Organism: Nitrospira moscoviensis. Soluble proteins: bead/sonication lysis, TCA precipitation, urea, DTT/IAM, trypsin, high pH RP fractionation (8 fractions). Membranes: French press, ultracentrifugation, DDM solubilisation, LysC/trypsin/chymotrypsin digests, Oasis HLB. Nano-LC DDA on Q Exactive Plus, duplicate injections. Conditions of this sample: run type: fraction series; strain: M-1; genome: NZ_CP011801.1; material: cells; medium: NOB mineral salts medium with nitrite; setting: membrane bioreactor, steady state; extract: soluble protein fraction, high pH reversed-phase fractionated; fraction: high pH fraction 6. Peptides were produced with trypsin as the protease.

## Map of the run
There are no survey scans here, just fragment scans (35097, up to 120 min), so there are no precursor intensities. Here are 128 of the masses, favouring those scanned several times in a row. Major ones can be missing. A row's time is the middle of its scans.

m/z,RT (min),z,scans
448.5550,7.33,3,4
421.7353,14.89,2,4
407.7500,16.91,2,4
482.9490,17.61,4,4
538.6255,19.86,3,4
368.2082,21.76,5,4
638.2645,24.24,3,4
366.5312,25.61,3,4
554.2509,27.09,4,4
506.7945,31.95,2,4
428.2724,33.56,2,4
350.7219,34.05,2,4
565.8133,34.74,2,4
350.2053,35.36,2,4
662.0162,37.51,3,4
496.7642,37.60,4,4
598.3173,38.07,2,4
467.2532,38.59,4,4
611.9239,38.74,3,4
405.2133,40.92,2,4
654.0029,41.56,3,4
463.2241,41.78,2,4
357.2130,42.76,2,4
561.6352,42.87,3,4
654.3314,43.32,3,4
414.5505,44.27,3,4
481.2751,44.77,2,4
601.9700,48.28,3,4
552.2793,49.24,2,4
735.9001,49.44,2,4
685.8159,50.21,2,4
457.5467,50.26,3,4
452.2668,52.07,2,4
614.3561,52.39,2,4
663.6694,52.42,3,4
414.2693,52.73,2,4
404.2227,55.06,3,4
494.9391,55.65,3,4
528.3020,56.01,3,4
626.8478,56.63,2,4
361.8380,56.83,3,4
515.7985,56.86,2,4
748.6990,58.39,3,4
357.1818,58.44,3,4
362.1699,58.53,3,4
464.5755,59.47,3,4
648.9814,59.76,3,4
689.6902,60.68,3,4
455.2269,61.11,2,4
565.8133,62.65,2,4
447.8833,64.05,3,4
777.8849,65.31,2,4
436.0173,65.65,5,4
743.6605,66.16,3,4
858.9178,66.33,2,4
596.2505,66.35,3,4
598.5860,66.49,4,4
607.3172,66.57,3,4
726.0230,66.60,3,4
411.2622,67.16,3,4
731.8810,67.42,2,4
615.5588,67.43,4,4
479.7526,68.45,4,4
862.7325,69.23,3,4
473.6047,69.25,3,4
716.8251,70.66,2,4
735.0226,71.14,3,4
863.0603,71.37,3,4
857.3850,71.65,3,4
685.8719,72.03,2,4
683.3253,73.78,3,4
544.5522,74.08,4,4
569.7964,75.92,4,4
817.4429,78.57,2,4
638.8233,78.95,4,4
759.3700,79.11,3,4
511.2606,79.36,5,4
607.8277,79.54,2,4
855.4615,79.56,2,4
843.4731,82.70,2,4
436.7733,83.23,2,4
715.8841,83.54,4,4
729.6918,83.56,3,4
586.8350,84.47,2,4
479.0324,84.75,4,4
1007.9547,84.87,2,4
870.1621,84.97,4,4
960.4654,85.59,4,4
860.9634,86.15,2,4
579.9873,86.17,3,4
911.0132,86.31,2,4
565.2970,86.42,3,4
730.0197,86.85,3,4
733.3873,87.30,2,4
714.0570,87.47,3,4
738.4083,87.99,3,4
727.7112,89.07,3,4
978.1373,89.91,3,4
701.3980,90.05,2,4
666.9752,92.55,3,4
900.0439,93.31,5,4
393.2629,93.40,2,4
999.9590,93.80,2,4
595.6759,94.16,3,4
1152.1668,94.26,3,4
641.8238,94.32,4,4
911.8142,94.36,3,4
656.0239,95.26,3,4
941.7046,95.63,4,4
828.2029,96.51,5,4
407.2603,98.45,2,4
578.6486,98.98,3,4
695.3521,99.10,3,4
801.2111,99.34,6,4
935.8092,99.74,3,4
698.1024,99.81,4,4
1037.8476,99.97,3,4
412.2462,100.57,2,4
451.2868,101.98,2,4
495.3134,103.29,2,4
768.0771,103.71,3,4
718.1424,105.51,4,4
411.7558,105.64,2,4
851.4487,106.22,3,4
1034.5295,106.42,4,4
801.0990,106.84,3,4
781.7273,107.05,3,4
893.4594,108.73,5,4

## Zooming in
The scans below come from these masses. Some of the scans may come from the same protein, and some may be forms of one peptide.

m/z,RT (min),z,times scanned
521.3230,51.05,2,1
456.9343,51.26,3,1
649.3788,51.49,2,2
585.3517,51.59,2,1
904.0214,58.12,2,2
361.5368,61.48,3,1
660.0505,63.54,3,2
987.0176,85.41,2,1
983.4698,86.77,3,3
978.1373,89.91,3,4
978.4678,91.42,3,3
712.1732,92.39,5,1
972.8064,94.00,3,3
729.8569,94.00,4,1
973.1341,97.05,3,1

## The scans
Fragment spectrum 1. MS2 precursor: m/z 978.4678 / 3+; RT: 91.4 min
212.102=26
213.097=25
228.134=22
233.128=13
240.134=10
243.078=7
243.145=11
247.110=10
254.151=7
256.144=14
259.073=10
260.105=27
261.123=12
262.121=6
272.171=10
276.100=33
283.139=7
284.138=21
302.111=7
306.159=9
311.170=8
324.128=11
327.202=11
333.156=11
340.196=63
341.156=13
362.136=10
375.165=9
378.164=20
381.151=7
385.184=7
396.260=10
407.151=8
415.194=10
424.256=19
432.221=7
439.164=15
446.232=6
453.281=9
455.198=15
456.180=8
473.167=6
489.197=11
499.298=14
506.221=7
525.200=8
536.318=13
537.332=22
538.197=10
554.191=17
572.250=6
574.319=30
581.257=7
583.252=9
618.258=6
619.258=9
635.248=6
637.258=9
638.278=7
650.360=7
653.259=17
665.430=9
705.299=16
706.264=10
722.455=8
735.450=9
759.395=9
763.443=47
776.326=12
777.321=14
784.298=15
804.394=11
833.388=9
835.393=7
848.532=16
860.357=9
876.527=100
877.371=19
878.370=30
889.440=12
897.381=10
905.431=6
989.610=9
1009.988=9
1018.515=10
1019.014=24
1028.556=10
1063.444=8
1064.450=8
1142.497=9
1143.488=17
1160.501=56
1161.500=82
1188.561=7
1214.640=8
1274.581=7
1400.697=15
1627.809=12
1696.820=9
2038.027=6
Hits: no peptide assigned

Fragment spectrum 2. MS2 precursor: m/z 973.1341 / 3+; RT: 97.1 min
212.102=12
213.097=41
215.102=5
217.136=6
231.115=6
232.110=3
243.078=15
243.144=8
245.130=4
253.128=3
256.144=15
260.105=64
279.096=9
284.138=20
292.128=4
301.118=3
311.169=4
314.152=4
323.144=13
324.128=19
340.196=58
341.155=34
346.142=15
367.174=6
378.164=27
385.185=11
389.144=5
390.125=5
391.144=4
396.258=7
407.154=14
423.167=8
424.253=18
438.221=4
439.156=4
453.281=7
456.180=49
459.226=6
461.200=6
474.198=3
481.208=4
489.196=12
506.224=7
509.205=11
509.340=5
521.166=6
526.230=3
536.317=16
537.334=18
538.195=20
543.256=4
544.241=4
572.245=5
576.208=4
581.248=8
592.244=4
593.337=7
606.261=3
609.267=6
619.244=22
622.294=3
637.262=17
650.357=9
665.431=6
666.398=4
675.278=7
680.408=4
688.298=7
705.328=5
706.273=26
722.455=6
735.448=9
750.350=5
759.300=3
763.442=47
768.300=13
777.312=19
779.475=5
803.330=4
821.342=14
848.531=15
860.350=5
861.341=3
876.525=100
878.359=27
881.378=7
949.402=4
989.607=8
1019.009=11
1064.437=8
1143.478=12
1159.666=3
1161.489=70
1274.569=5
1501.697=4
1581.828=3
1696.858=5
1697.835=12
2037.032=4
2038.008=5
Hits:
1. MQYDVMIPGGKPVGGLIPWTASYN[+0.9840]QGH	very strong
Interpreted peaks: 1161.489 y10, 260.105 b2, 340.196 int PGGK, 456.180 y4, 213.097 y2, 341.155 y3, 378.164 int YDV, 878.359 y8, 706.273 y6, 619.244 y5, 538.195 b4, 284.138 int PW, 324.128 y3-NH3, 777.312 y7, 424.253 int PVGGL, 537.334 int PVGGLI, 637.262 b5, 536.317 int PGGKPV, 243.078 b2-NH3, 256.144 int PW-CO, 346.142 int DVM, 407.154 int QYD, 768.300 b6, 323.144 y3-H2O, 212.102 int PGG, 1143.478 y10-H2O, 509.205 int YDVM, 1019.009 y20 2+, 385.185 int PWT, 279.096 int YD, 423.167 b3, 581.248 y10 2+, 1064.437 y9, 243.144 int GGK, 506.224 int QYDV, 881.378 b7, 609.267 a5, 459.226 int DVMI, 367.174 int PWT-H2O, 521.166 b4-NH3, 217.136 int MI-CO, 231.115 int VM, 215.102 int DV, 860.350 y8-H2O, 572.245 y10-H2O 2+, 1274.569 y11, 245.130 int MI, 311.169 int PVGG, 439.156 y4-NH3, 292.128 int QY, 1501.697 y14, 543.256 int PWTAS, 232.110 a2, 759.300 y7-H2O

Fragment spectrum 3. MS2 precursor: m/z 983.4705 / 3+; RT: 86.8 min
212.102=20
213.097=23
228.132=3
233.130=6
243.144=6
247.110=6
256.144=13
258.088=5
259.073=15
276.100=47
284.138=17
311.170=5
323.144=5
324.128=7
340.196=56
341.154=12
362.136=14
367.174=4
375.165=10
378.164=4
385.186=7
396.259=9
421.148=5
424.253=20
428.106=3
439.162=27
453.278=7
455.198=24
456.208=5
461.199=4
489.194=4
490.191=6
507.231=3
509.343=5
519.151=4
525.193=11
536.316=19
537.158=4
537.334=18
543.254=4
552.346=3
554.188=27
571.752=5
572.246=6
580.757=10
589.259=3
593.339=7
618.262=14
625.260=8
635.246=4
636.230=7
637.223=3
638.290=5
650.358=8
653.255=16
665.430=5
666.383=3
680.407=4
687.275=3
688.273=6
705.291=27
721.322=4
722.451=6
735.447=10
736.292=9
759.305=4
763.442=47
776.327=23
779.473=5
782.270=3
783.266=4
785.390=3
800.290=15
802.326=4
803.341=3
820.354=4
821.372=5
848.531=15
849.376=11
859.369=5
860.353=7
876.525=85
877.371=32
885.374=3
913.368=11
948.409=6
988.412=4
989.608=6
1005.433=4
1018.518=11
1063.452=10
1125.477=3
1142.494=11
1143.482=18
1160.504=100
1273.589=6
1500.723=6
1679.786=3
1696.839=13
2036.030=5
Hits:
1. M[+15.9949]QYDVM[+15.9949]IPGGKPVGGLIPWTASYNQGH	very strong
Interpreted peaks: 1160.504 y10, 340.196 int PGGK, 276.100 b2, 877.371 y8, 705.291 y6, 554.188 b4, 439.162 b3, 455.198 y4, 776.327 y7, 213.097 y2, 424.253 int PVGGL, 212.102 b2-CH4SO, 536.316 int PGGKPV, 537.334 int PVGGLI, 1143.482 y10-NH3, 284.138 int PW, 653.255 b5, 259.073 b2-NH3, 800.290 b6, 618.262 y5, 362.136 int DVM[+15.9949], 256.144 int PW-CO, 1696.839 y16, 341.154 y3, 1018.518 y20 2+, 913.368 b7, 1142.494 y10-H2O, 849.376 b7-CH4SO, 1063.452 y9, 375.165 b3-CH4SO, 580.757 y10 2+, 736.292 b6-CH4SO, 625.260 a5, 385.186 int PWT, 324.128 y3-NH3, 636.230 b5-NH3, 860.353 y8-NH3, 490.191 b4-CH4SO, 247.110 int VM[+15.9949], 1273.589 y11, 572.246 y10-NH3 2+, 243.144 int GGK, 1500.723 y14, 571.752 y10-H2O 2+, 421.148 b3-H2O, 311.170 int PVGG, 2036.030 y20, 859.369 y8-H2O, 258.088 b2-H2O, 323.144 y3-H2O, 783.266 b6-NH3, 378.164 int YDV, 367.174 int PWT-H2O, 759.305 y7-NH3, 537.158 b4-NH3, 635.246 b5-H2O, 543.254 int PWTAS, 687.275 y6-H2O, 228.132 int GGL, 885.374 a7, 589.259 b5-CH4SO

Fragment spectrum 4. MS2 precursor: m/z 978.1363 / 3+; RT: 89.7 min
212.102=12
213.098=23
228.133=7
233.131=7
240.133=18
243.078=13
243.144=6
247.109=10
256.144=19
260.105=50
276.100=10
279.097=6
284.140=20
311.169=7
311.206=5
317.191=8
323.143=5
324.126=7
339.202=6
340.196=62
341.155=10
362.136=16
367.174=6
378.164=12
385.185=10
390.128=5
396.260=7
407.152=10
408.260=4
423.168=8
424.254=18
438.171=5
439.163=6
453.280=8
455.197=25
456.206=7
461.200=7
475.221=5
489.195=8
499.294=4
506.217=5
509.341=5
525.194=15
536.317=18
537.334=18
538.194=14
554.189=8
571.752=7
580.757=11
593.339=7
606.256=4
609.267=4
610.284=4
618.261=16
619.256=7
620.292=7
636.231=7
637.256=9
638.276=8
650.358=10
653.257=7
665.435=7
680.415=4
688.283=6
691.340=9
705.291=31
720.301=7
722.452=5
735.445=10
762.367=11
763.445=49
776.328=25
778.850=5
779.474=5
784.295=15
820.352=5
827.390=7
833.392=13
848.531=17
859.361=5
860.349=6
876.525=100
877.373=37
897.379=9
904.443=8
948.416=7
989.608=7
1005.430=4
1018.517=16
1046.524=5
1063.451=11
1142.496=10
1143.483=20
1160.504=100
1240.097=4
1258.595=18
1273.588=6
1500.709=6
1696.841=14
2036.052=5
Compared with scan 3, this peptide measures about 16.00 Da lighter. Shared peaks include scan 3's y8, y9, y10, y10 2+, y11, y14, y16 and y20 2+. Shifted by that mass: scan 3's b2 to 260.105, b3 to 423.168, b4 to 538.194, b5 to 637.256, b6 to 784.295.
Hits:
1. MQYDVM[+15.9949]IPGGKPVGGLIPWTASYNQGH	very strong
Interpreted peaks: 1160.504 y10, 340.196 int PGGK, 260.105 b2, 877.373 y8, 705.291 y6, 455.197 y4, 776.328 y7, 213.098 y2, 284.140 int PW, 1143.483 y10-NH3, 256.144 int PW-CO, 536.317 int PGGKPV, 424.254 int PVGGL, 537.334 int PVGGLI, 618.261 y5, 362.136 int DVM[+15.9949], 1018.517 y20 2+, 784.295 b6, 538.194 b4, 1696.841 y16, 243.078 b2-NH3, 212.102 int PGG, 378.164 int YDV, 1063.451 y9, 580.757 y10 2+, 407.152 int QYD, 1142.496 y10-H2O, 341.155 y3, 385.185 int PWT, 247.109 int VM[+15.9949], 637.256 b5, 897.379 b7, 423.168 b3, 619.256 b5-H2O, 311.169 int PVGG, 720.301 b6-CH4SO, 324.126 y3-NH3, 228.133 int GGL, 571.752 y10-H2O 2+, 860.349 y8-NH3, 1273.588 y11, 243.144 int GGK, 367.174 int PWT-H2O, 279.097 int YD, 1500.709 y14, 438.171 y4-NH3, 323.143 y3-H2O, 859.361 y8-H2O, 475.221 int DVM[+15.9949]I, 609.267 a5

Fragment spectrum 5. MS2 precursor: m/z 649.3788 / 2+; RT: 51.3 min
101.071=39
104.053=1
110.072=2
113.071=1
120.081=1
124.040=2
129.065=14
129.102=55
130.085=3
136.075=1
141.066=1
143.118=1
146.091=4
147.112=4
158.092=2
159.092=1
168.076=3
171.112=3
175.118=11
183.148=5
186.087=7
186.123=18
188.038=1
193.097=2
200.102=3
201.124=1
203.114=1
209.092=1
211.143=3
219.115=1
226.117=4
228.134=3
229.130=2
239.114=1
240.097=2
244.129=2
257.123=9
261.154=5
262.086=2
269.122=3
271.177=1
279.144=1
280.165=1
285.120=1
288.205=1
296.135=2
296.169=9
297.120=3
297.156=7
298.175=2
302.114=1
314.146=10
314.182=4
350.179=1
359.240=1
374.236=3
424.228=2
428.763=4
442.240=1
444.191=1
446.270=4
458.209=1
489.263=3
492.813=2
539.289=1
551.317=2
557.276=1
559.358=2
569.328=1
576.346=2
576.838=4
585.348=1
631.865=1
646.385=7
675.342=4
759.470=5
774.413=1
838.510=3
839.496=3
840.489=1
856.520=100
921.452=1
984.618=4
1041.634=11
Hits:
1. GAQGKPLSISALR	very strong
Interpreted peaks: 856.520 y8, 101.071 a2, 186.123 int GK, 129.065 b2, 175.118 y1, 1041.634 y10, 314.146 b4, 257.123 b3, 646.385 y6, 186.087 int QG, 183.148 int PL-CO, 759.470 y7, 314.182 int QGK, 576.838 y11-NH3 2+, 428.763 y8 2+, 984.618 y9, 446.270 y4, 839.496 y8-NH3, 200.102 int AQ, 211.143 int PL, 838.510 y8-H2O, 297.120 b4-NH3, 576.346 y11-H2O 2+, 559.358 y5, 229.130 a3, 158.092 y1-NH3, 492.813 y9 2+, 298.175 int PLS, 424.228 b5-H2O, 240.097 b3-NH3, 296.135 b4-H2O, 585.348 y11 2+, 280.165 int PLS-H2O, 442.240 b5, 359.240 y3, 271.177 y2-NH3, 569.328 int PLSISA, 288.205 y2, 201.124 int LS, 239.114 b3-H2O, 539.289 b6

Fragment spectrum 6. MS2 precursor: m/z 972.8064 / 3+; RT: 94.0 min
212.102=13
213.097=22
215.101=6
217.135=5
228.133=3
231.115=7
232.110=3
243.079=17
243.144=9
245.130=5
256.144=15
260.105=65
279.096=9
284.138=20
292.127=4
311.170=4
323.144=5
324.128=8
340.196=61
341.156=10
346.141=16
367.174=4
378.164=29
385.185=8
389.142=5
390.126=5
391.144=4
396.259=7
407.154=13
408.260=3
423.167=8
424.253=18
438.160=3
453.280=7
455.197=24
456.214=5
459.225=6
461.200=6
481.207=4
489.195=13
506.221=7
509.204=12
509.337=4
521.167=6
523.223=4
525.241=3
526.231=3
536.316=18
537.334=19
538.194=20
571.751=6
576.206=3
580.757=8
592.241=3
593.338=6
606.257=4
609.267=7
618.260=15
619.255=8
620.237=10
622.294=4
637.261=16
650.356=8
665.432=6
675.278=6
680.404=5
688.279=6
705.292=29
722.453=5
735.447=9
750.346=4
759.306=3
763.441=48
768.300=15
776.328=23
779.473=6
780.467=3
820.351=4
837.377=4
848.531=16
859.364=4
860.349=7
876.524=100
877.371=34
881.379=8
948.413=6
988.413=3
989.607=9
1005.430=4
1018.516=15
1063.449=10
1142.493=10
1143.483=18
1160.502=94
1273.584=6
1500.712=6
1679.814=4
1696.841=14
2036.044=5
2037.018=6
Compared with scan 2, this peptide measures about 0.98 Da lighter. Shared peaks include scan 2's b2, b3, b4, b5, b6, b7, y2 and y3. Moved by the same mass: that scan's y4 to 455.197, y5 to 618.260, y6 to 705.292, y7 to 776.328, y8 to 877.371.
Hits:
1. MQYDVMIPGGKPVGGLIPWTASYNQGH	very strong
Interpreted peaks: 1160.502 y10, 260.105 b2, 340.196 int PGGK, 877.371 y8, 378.164 int YDV, 705.292 y6, 455.197 y4, 776.328 y7, 213.097 y2, 284.138 int PW, 538.194 b4, 537.334 int PVGGLI, 1143.483 y10-NH3, 424.253 int PVGGL, 536.316 int PGGKPV, 243.079 b2-NH3, 346.141 int DVM, 637.261 b5, 768.300 b6, 618.260 y5, 256.144 int PW-CO, 1018.516 y20 2+, 1696.841 y16, 407.154 int QYD, 212.102 int PGG, 509.204 int YDVM, 341.156 y3, 620.237 b5-NH3, 1063.449 y9, 1142.493 y10-H2O, 243.144 int GGK, 279.096 int YD, 423.167 b3, 580.757 y10 2+, 619.255 b5-H2O, 881.379 b7, 324.128 y3-NH3, 385.185 int PWT, 231.115 int VM, 609.267 a5, 860.349 y8-NH3, 506.221 int QYDV, 571.751 y10-H2O 2+, 459.225 int DVMI, 1273.584 y11, 521.167 b4-NH3, 215.101 int DV, 1500.712 y14, 323.144 y3-H2O, 217.135 int MI-CO, 245.130 int MI, 311.170 int PVGG, 367.174 int PWT-H2O, 292.127 int QY, 523.223 y9-H2O 2+, 859.364 y8-H2O, 1679.814 y16-NH3, 759.306 y7-NH3, 232.110 a2, 228.133 int GGL

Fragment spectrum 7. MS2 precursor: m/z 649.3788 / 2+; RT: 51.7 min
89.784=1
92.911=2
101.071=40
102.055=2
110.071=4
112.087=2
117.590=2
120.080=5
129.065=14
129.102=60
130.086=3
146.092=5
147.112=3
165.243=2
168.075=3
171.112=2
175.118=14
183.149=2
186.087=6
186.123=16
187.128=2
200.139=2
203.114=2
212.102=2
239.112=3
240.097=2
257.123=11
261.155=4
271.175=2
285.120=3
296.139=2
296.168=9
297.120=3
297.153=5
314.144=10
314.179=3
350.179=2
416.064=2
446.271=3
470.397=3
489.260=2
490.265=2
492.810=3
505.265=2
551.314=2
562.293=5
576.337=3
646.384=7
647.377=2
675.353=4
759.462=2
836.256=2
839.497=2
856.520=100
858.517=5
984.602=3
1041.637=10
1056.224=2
Same precursor as scan 5 and at about the same time. Recurring here: scan 5's b4, y1, y4, y6, y7, y8, y9 2+ and y10.
Hits:
1. GAQGKPLSISALR	very strong
Interpreted peaks: 856.520 y8, 101.071 a2, 186.123 int GK, 175.118 y1, 129.065 b2, 257.123 b3, 314.144 b4, 1041.637 y10, 646.384 y6, 186.087 int QG, 239.112 b3-H2O, 314.179 int QGK, 297.120 b4-NH3, 446.271 y4, 492.810 y9 2+, 240.097 b3-NH3, 759.462 y7, 112.087 imm. R-NH3, 839.497 y8-NH3, 187.128 int GK isotope, 271.175 y2-NH3

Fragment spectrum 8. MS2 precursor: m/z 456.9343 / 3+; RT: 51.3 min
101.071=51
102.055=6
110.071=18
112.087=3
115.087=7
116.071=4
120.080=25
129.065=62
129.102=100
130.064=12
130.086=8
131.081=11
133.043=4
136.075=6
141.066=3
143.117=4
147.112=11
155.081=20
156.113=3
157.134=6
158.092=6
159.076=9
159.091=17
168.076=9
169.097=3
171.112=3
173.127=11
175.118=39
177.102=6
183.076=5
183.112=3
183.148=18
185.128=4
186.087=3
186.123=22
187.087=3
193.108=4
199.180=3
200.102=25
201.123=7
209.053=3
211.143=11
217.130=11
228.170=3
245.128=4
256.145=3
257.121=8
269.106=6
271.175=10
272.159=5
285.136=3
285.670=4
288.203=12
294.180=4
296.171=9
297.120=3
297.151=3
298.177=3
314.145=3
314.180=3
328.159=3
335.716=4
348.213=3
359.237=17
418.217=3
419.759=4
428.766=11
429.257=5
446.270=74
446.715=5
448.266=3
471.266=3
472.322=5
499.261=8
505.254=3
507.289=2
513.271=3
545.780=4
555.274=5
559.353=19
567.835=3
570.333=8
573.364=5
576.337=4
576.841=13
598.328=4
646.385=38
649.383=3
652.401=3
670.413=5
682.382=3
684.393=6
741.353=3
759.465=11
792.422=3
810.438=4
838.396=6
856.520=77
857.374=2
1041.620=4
Relative to scan 5, this peptide measures about 71.04 Da heavier. Shared peaks include scan 5's y3, y4, y5, y6, y7, y8, y8 2+ and y10. Moved by the same mass: scan 5's b2 to 200.102 (b3 here), b3 to 328.159 (b4 here), b5 to 513.271 (b6 here).
Hits:
1. AGAQGKPLSISALR	very strong
Interpreted peaks: 856.520 y8, 446.270 y4, 129.065 b2, 101.071 a2, 175.118 y1, 646.385 y6, 200.102 b3, 186.123 int GK, 559.353 y5, 183.148 int PL-CO, 359.237 y3, 576.841 y11-NH3 2+, 288.203 y2, 428.766 y8 2+, 131.081 int SA-CO, 759.465 y7, 173.127 int LS-CO, 211.143 int PL, 271.175 y2-NH3, 159.076 int SA, 257.121 int GAQ, 201.123 int LS, 158.092 y1-NH3, 157.134 int AL-CO, 272.159 int ISA, 1041.620 y10, 185.128 int AL, 576.337 y11-H2O 2+, 419.759 y8-H2O 2+, 810.438 b9, 141.066 int SA-H2O, 297.151 b7-NH3 2+, 186.087 int QG, 314.180 int QGK, 328.159 b4, 792.422 b9-H2O, 112.087 imm. R-NH3, 513.271 b6, 649.383 y13 2+, 314.145 int GAQG, 183.112 int LS-H2O

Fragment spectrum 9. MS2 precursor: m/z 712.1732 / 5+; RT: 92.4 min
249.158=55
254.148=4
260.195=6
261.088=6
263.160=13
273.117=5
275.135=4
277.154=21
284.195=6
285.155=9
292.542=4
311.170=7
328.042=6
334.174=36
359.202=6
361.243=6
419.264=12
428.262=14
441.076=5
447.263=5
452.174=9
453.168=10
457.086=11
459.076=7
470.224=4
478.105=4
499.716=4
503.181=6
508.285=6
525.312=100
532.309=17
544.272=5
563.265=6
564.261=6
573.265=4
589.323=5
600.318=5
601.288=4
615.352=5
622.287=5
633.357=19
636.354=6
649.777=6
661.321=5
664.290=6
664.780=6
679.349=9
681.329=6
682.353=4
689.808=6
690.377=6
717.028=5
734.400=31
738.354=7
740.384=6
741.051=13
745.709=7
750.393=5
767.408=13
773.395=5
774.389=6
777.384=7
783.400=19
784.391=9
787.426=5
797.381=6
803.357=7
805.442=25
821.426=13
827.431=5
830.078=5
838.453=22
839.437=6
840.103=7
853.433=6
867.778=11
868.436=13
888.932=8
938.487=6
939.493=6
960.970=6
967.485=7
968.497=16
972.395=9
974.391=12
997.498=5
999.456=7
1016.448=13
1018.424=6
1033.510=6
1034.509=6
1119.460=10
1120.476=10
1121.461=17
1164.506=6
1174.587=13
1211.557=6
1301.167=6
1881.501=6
Hits: no confident match

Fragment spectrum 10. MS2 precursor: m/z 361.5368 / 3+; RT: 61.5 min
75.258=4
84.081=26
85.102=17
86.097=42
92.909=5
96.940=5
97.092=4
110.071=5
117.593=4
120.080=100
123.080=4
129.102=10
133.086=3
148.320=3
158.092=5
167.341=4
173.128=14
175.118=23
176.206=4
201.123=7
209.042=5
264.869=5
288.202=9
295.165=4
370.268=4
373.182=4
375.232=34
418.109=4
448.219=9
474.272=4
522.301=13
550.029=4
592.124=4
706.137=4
Hits:
1. DKFGLFSIR	very strong
Interpreted peaks: 120.080 imm. F, 86.097 imm. L/I, 375.232 y3, 84.081 imm. K-NH3, 175.118 y1, 173.128 int SI-CO, 522.301 y4, 448.219 b4, 288.202 y2, 201.123 int SI, 158.092 y1-NH3, 373.182 b3-H2O

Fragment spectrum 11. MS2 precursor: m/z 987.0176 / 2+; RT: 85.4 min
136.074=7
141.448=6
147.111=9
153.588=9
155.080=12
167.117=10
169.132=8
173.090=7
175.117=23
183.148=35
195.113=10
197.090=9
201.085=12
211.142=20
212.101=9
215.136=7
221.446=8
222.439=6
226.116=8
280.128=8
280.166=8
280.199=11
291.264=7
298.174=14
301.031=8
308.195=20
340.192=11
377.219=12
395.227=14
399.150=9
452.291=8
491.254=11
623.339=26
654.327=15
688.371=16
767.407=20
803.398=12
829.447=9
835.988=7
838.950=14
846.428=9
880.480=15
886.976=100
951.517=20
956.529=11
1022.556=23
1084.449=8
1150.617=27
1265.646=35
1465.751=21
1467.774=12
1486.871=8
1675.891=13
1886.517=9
Hits:
1. EAPPLSIDQAALLYQSTR	very strong
Interpreted peaks: 886.976 y16 2+, 183.148 int PL-CO, 1265.646 y11, 1150.617 y10, 623.339 int PPLSID, 175.117 y1, 1022.556 y9, 1465.751 y13, 308.195 int PPL, 767.407 y6, 951.517 y8, 211.142 int PL, 654.327 y5, 880.480 y7, 298.174 int PLS, 395.227 int PPLS, 1675.891 y15, 201.085 b2, 491.254 y4, 195.113 int PP, 167.117 int PP-CO, 829.447 y15-H2O 2+, 280.166 int PLS-H2O, 280.128 b3-H2O, 173.090 a2, 136.074 imm. Y

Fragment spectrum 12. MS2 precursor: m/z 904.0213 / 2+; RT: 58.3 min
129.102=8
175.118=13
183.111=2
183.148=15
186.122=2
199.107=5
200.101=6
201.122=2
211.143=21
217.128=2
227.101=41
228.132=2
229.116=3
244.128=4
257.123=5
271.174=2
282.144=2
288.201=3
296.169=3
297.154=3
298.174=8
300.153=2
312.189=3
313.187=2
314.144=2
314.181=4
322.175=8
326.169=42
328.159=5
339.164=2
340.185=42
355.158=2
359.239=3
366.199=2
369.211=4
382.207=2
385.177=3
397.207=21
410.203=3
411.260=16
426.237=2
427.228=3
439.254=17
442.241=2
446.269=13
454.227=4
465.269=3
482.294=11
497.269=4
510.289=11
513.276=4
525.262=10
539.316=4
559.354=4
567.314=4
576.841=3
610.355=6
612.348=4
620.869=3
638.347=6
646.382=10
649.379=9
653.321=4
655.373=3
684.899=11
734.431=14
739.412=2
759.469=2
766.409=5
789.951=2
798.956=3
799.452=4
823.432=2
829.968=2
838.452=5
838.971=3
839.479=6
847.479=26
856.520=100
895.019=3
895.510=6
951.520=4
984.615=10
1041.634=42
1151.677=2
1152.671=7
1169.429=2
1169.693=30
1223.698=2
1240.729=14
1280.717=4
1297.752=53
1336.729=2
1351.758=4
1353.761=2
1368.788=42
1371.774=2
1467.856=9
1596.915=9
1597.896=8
Compared with scan 8, this peptide measures about 438.25 Da heavier. Shared peaks include that scan's y3, y4, y5, y6, y7, y8, y10 and y13 2+. Shifted by that mass: scan 8's b2 to 567.314 (b6 here), b3 to 638.347 (b7 here), b4 to 766.409 (b8 here), b6 to 951.520 (b10 here).
Hits:
1. LPEVAGAQGKPLSISALR	very strong
Interpreted peaks: 856.520 y8, 1297.752 y13, 1041.634 y10, 1368.788 y14, 326.169 int PEV, 340.185 b3, 227.101 int PE, 1169.693 y11, 847.479 y17 2+, 211.143 b2, 397.207 int PEVA, 439.254 b4, 411.260 a4, 183.148 a2, 1240.729 y12, 734.431 y15 2+, 446.269 y4, 175.118 y1, 482.294 a5, 684.899 y14 2+, 510.289 b5, 525.262 int PEVAGA, 984.615 y9, 646.382 y6, 649.379 y13 2+, 1467.856 y15, 322.175 b3-H2O, 298.174 int PLS, 1152.671 y11-NH3, 895.510 p-NH3 2+, 610.355 a7, 200.101 int AQ, 839.479 y17-NH3 2+ isotope, 638.347 b7, 199.107 int PE-CO, 257.123 int GAQ, 328.159 int AGAQ, 766.409 b8, 951.520 b10, 314.181 int QGK, 454.227 int PEVAG, 567.314 b6, 1280.717 y13-NH3, 539.316 a6, 799.452 y16 2+ isotope, 559.354 y5, 1351.758 y14-NH3, 798.956 y16 2+, 312.189 a3, 838.971 y17-NH3 2+, 229.116 int EV, 288.201 y2, 576.841 y11-NH3 2+, 620.869 y12 2+, 895.019 p-H2O 2+, 359.239 y3, 300.153 int EVA, 823.432 b9, 271.174 y2-NH3, 1151.677 y11-H2O, 282.144 int EVA-H2O, 228.132 int VAG, 186.122 int GK, 1223.698 y12-NH3, 314.144 int GAQG, 759.469 y7, 789.951 y16-H2O 2+, 183.111 int LS-H2O, 201.122 int LS

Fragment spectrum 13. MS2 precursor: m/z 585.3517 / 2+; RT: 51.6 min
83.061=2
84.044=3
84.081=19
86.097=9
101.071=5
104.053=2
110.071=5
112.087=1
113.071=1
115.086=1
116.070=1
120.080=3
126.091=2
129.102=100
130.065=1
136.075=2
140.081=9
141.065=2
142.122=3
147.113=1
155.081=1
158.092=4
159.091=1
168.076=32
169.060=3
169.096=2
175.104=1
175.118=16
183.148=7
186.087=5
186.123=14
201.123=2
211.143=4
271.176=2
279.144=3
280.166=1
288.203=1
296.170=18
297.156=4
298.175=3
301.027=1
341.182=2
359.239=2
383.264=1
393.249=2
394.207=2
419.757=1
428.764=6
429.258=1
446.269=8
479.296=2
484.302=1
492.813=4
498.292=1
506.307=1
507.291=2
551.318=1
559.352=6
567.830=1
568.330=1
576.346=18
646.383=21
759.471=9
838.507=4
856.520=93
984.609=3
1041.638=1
Compared with scan 5, this peptide measures about 128.05 Da lighter. The peaks in common include scan 5's y5, y6, y7, y8, y8 2+, y9, y9 2+ and y10. Shifted by that mass: that scan's b4 to 186.087 (b2 here).
Hits:
1. QGKPLSISALR	very strong
Interpreted peaks: 856.520 y8, 168.076 b2-H2O, 646.383 y6, 84.081 imm. K-NH3, 296.170 b3-H2O, 576.346 p-H2O 2+, 175.118 y1, 186.123 int GK, 759.471 y7, 86.097 imm. L/I, 446.269 y4, 183.148 int PL-CO, 559.352 y5, 428.764 y8 2+, 101.071 a1, 186.087 b2, 211.143 int PL, 297.156 b3-NH3, 492.813 y9 2+, 158.092 a2, 838.507 y8-H2O, 84.044 imm. Q-NH3, 169.060 b2-NH3, 984.609 y9, 298.175 int PLS, 394.207 b4-NH3, 359.239 y3, 507.291 b5-NH3, 271.176 y2-NH3, 201.123 int LS, 506.307 b5-H2O, 112.087 imm. R-NH3, 280.166 int PLS-H2O, 1041.638 y10, 288.203 y2, 419.757 y8-H2O 2+, 498.292 b10 2+, 484.302 y9-NH3 2+

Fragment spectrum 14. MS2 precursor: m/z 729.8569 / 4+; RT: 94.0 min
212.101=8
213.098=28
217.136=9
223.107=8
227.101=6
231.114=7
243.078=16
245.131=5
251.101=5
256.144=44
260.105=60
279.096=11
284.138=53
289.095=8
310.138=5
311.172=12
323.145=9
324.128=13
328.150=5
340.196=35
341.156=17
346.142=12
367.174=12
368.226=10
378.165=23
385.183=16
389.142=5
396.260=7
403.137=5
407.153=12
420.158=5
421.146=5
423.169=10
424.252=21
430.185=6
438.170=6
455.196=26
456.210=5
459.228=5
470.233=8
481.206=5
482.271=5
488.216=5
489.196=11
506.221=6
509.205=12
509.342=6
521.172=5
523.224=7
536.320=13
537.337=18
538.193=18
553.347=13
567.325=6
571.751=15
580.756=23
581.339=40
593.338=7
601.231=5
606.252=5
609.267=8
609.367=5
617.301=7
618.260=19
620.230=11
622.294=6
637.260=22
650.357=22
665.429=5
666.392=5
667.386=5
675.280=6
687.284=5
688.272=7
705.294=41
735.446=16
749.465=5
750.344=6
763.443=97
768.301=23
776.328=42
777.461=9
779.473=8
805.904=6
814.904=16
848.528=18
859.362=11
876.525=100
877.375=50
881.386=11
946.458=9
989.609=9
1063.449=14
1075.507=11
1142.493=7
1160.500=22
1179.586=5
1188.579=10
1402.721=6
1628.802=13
Same neutral mass as scan 6, at another charge and at about the same time. Shared peaks include that scan's y4, y5, y6, y7, y8, y9, y10 and y10 2+.
Hits:
1. MQYDVMIPGGKPVGGLIPWTASYNQGH	very strong
Interpreted peaks: 260.105 b2, 877.375 y8, 776.328 y7, 705.294 y6, 340.196 int PGGK, 213.098 y2, 455.196 y4, 580.756 y10 2+, 768.301 b6, 378.165 int YDV, 1160.500 y10, 637.260 b5, 424.252 int PVGGL, 618.260 y5, 538.193 b4, 537.337 int PVGGLI, 341.156 y3, 243.078 b2-NH3, 385.183 int PWT, 571.751 y10-H2O 2+, 1063.449 y9, 536.320 int PGGKPV, 324.128 y3-NH3, 346.142 int DVM, 407.153 int QYD, 509.205 int YDVM, 367.174 int PWT-H2O, 311.172 int PVGG, 881.386 b7, 620.230 b5-NH3, 859.362 y8-H2O, 423.169 b3, 323.145 y3-H2O, 609.267 a5, 212.101 int PGG, 1142.493 y10-H2O, 688.272 y6-NH3, 523.224 y9-H2O 2+, 506.221 int QYDV, 430.185 y8-H2O 2+, 438.170 y4-NH3, 687.284 y6-H2O, 459.228 int DVMI, 521.172 b4-NH3, 601.231 y5-NH3

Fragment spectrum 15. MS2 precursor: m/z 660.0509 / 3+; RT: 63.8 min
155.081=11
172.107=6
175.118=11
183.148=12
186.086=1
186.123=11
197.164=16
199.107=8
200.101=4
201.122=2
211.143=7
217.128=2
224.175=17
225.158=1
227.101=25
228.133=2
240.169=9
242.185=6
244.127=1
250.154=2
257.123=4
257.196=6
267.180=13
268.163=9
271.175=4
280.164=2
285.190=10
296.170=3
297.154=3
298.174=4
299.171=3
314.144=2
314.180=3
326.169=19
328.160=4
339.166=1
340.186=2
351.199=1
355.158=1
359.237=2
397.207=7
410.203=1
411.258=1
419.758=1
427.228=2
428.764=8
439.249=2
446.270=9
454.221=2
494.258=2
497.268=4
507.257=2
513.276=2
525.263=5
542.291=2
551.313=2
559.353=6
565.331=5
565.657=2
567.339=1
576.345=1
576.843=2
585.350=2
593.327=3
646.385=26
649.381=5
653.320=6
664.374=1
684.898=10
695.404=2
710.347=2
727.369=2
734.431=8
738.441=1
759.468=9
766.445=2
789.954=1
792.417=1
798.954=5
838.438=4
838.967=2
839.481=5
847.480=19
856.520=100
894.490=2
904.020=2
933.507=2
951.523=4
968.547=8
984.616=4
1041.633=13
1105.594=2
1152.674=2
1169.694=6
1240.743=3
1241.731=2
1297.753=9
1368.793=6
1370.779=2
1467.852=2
Compared with scan 12, this peptide measures about 171.10 Da heavier. The peaks in common include that scan's y13, y13 2+, y14, y14 2+, y15, y15 2+, y16 2+ and y17 2+.
Hits:
1. [+43.0058]-KLPEVAGAQGKPLSISALR	strong
Interpreted peaks: 856.520 y8, 646.385 y6, 227.101 int PE, 326.169 int PEV, 847.480 y17 2+, 1041.633 y10, 267.180 b2-H2O, 183.148 int LP-CO, 175.118 y1, 186.123 int GK, 285.190 b2, 684.898 y14 2+, 759.468 y7, 1297.753 y13, 446.270 y4, 268.163 b2-NH3, 428.764 y8 2+, 199.107 int PE-CO, 734.431 y15 2+, 397.207 int PEVA, 211.143 int LP, 1169.694 y11, 1368.793 y14, 559.353 y5, 172.107 b1, 257.196 a2, 525.263 int PEVAGA, 798.954 y16 2+, 649.381 y13 2+, 298.174 int PLS, 257.123 int GAQ, 200.101 int AQ, 984.616 y9, 328.160 int AGAQ, 271.175 y2-NH3, 314.180 int QGK, 593.327 b5-NH3, 299.171 int VAGA, 359.237 y3, 494.258 b4-NH3, 838.967 y17-NH3 2+, 280.164 int PLS-H2O, 314.144 int GAQG, 576.843 y11-NH3 2+, 228.133 int VAG, 439.249 int LPEV, 904.020 y18 2+, 1467.852 y15, 1105.594 b11-NH3, 201.122 int LS, 585.350 y11 2+, 1152.674 y11-NH3, 340.186 int LPE, 411.258 int PLSI, 792.417 b8-NH3, 186.086 int QG, 419.758 y8-H2O 2+, 789.954 y16-H2O 2+, 576.345 y11-H2O 2+

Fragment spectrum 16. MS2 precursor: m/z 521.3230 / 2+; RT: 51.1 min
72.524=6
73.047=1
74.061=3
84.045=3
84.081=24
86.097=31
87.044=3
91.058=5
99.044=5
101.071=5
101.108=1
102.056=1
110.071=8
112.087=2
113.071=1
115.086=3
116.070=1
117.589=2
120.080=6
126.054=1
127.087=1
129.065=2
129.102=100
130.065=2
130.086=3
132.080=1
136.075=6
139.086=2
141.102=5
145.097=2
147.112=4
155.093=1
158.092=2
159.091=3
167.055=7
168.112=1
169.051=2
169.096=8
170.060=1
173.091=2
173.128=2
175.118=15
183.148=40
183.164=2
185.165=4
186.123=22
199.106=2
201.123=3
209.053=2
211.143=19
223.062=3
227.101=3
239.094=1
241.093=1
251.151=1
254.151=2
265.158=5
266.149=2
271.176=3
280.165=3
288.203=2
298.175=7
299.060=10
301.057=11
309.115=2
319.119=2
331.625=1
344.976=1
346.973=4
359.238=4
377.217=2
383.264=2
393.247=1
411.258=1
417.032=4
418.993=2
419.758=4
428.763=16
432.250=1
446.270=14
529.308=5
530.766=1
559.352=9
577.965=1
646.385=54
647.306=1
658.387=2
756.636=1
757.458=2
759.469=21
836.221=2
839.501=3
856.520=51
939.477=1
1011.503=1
Against scan 13, the neutral mass is about 128.06 Da lighter. Recurring here: that scan's y2, y3, y4, y5, y6, y7, y8 and y8 2+.
Hits:
1. GKPLSISALR	very strong
Interpreted peaks: 646.385 y6, 856.520 y8, 183.148 int PL-CO, 86.097 imm. L/I, 84.081 imm. K-NH3, 186.123 b2, 759.469 y7, 211.143 int PL, 428.763 y8 2+, 175.118 y1, 446.270 y4, 559.352 y5, 169.096 b2-NH3, 298.175 int PLS, 419.758 y8-H2O 2+, 359.238 y3, 280.165 int PLS-H2O, 839.501 y8-NH3, 271.176 y2-NH3, 201.123 int LS, 112.087 imm. R-NH3, 158.092 y1-NH3, 288.203 y2, 173.128 int LS-CO, 266.149 b3-NH3, 411.258 int PLSI, 168.112 b2-H2O, 101.108 imm. K

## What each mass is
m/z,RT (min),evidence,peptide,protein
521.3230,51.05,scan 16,GKPLSISALR,Uncharacterized protein (A0A0K2GIZ3)
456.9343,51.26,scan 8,AGAQGKPLSISALR,Uncharacterized protein (A0A0K2GIZ3)
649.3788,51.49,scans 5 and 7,GAQGKPLSISALR,Uncharacterized protein (A0A0K2GIZ3)
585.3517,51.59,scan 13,QGKPLSISALR,Uncharacterized protein (A0A0K2GIZ3)
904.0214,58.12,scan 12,LPEVAGAQGKPLSISALR,Uncharacterized protein (A0A0K2GIZ3)
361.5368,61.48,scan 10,DKFGLFSIR,Oxygen sensor histidine kinase NreB (A0A0K2GDD9)
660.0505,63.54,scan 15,[+43.0058]-KLPEVAGAQGKPLSISALR,Uncharacterized protein (A0A0K2GIZ3)
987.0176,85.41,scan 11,EAPPLSIDQAALLYQSTR,Oxygen sensor histidine kinase NreB (A0A0K2GDD9)
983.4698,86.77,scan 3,M[+15.9949]QYDVM[+15.9949]IPGGKPVGGLIPWTASYNQGH,Uncharacterized protein (A0A0K2GIZ3)
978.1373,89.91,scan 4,MQYDVM[+15.9949]IPGGKPVGGLIPWTASYNQGH,Uncharacterized protein (A0A0K2GIZ3)
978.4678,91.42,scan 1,unassigned,-
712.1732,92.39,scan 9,unassigned,-
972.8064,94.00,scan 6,MQYDVMIPGGKPVGGLIPWTASYNQGH,Uncharacterized protein (A0A0K2GIZ3)
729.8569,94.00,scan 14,MQYDVMIPGGKPVGGLIPWTASYNQGH,Uncharacterized protein (A0A0K2GIZ3)
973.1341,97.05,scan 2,MQYDVMIPGGKPVGGLIPWTASYN[+0.9840]QGH,Uncharacterized protein (A0A0K2GIZ3)

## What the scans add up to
- Scans 2, 3, 4, 5, 6, 7, 8, 12, 13, 14, 15 and 16: 7 peptides of Uncharacterized protein (NITMOv2_4475, A0A0K2GIZ3). These scans cover residues 141-159 and 192-218 of its 218 residues.
- Scans 10 and 11: 2 peptides of Oxygen sensor histidine kinase NreB (NITMOv2_2552, A0A0K2GDD9). These scans cover residues 385-402 and 450-458 of its 665 residues.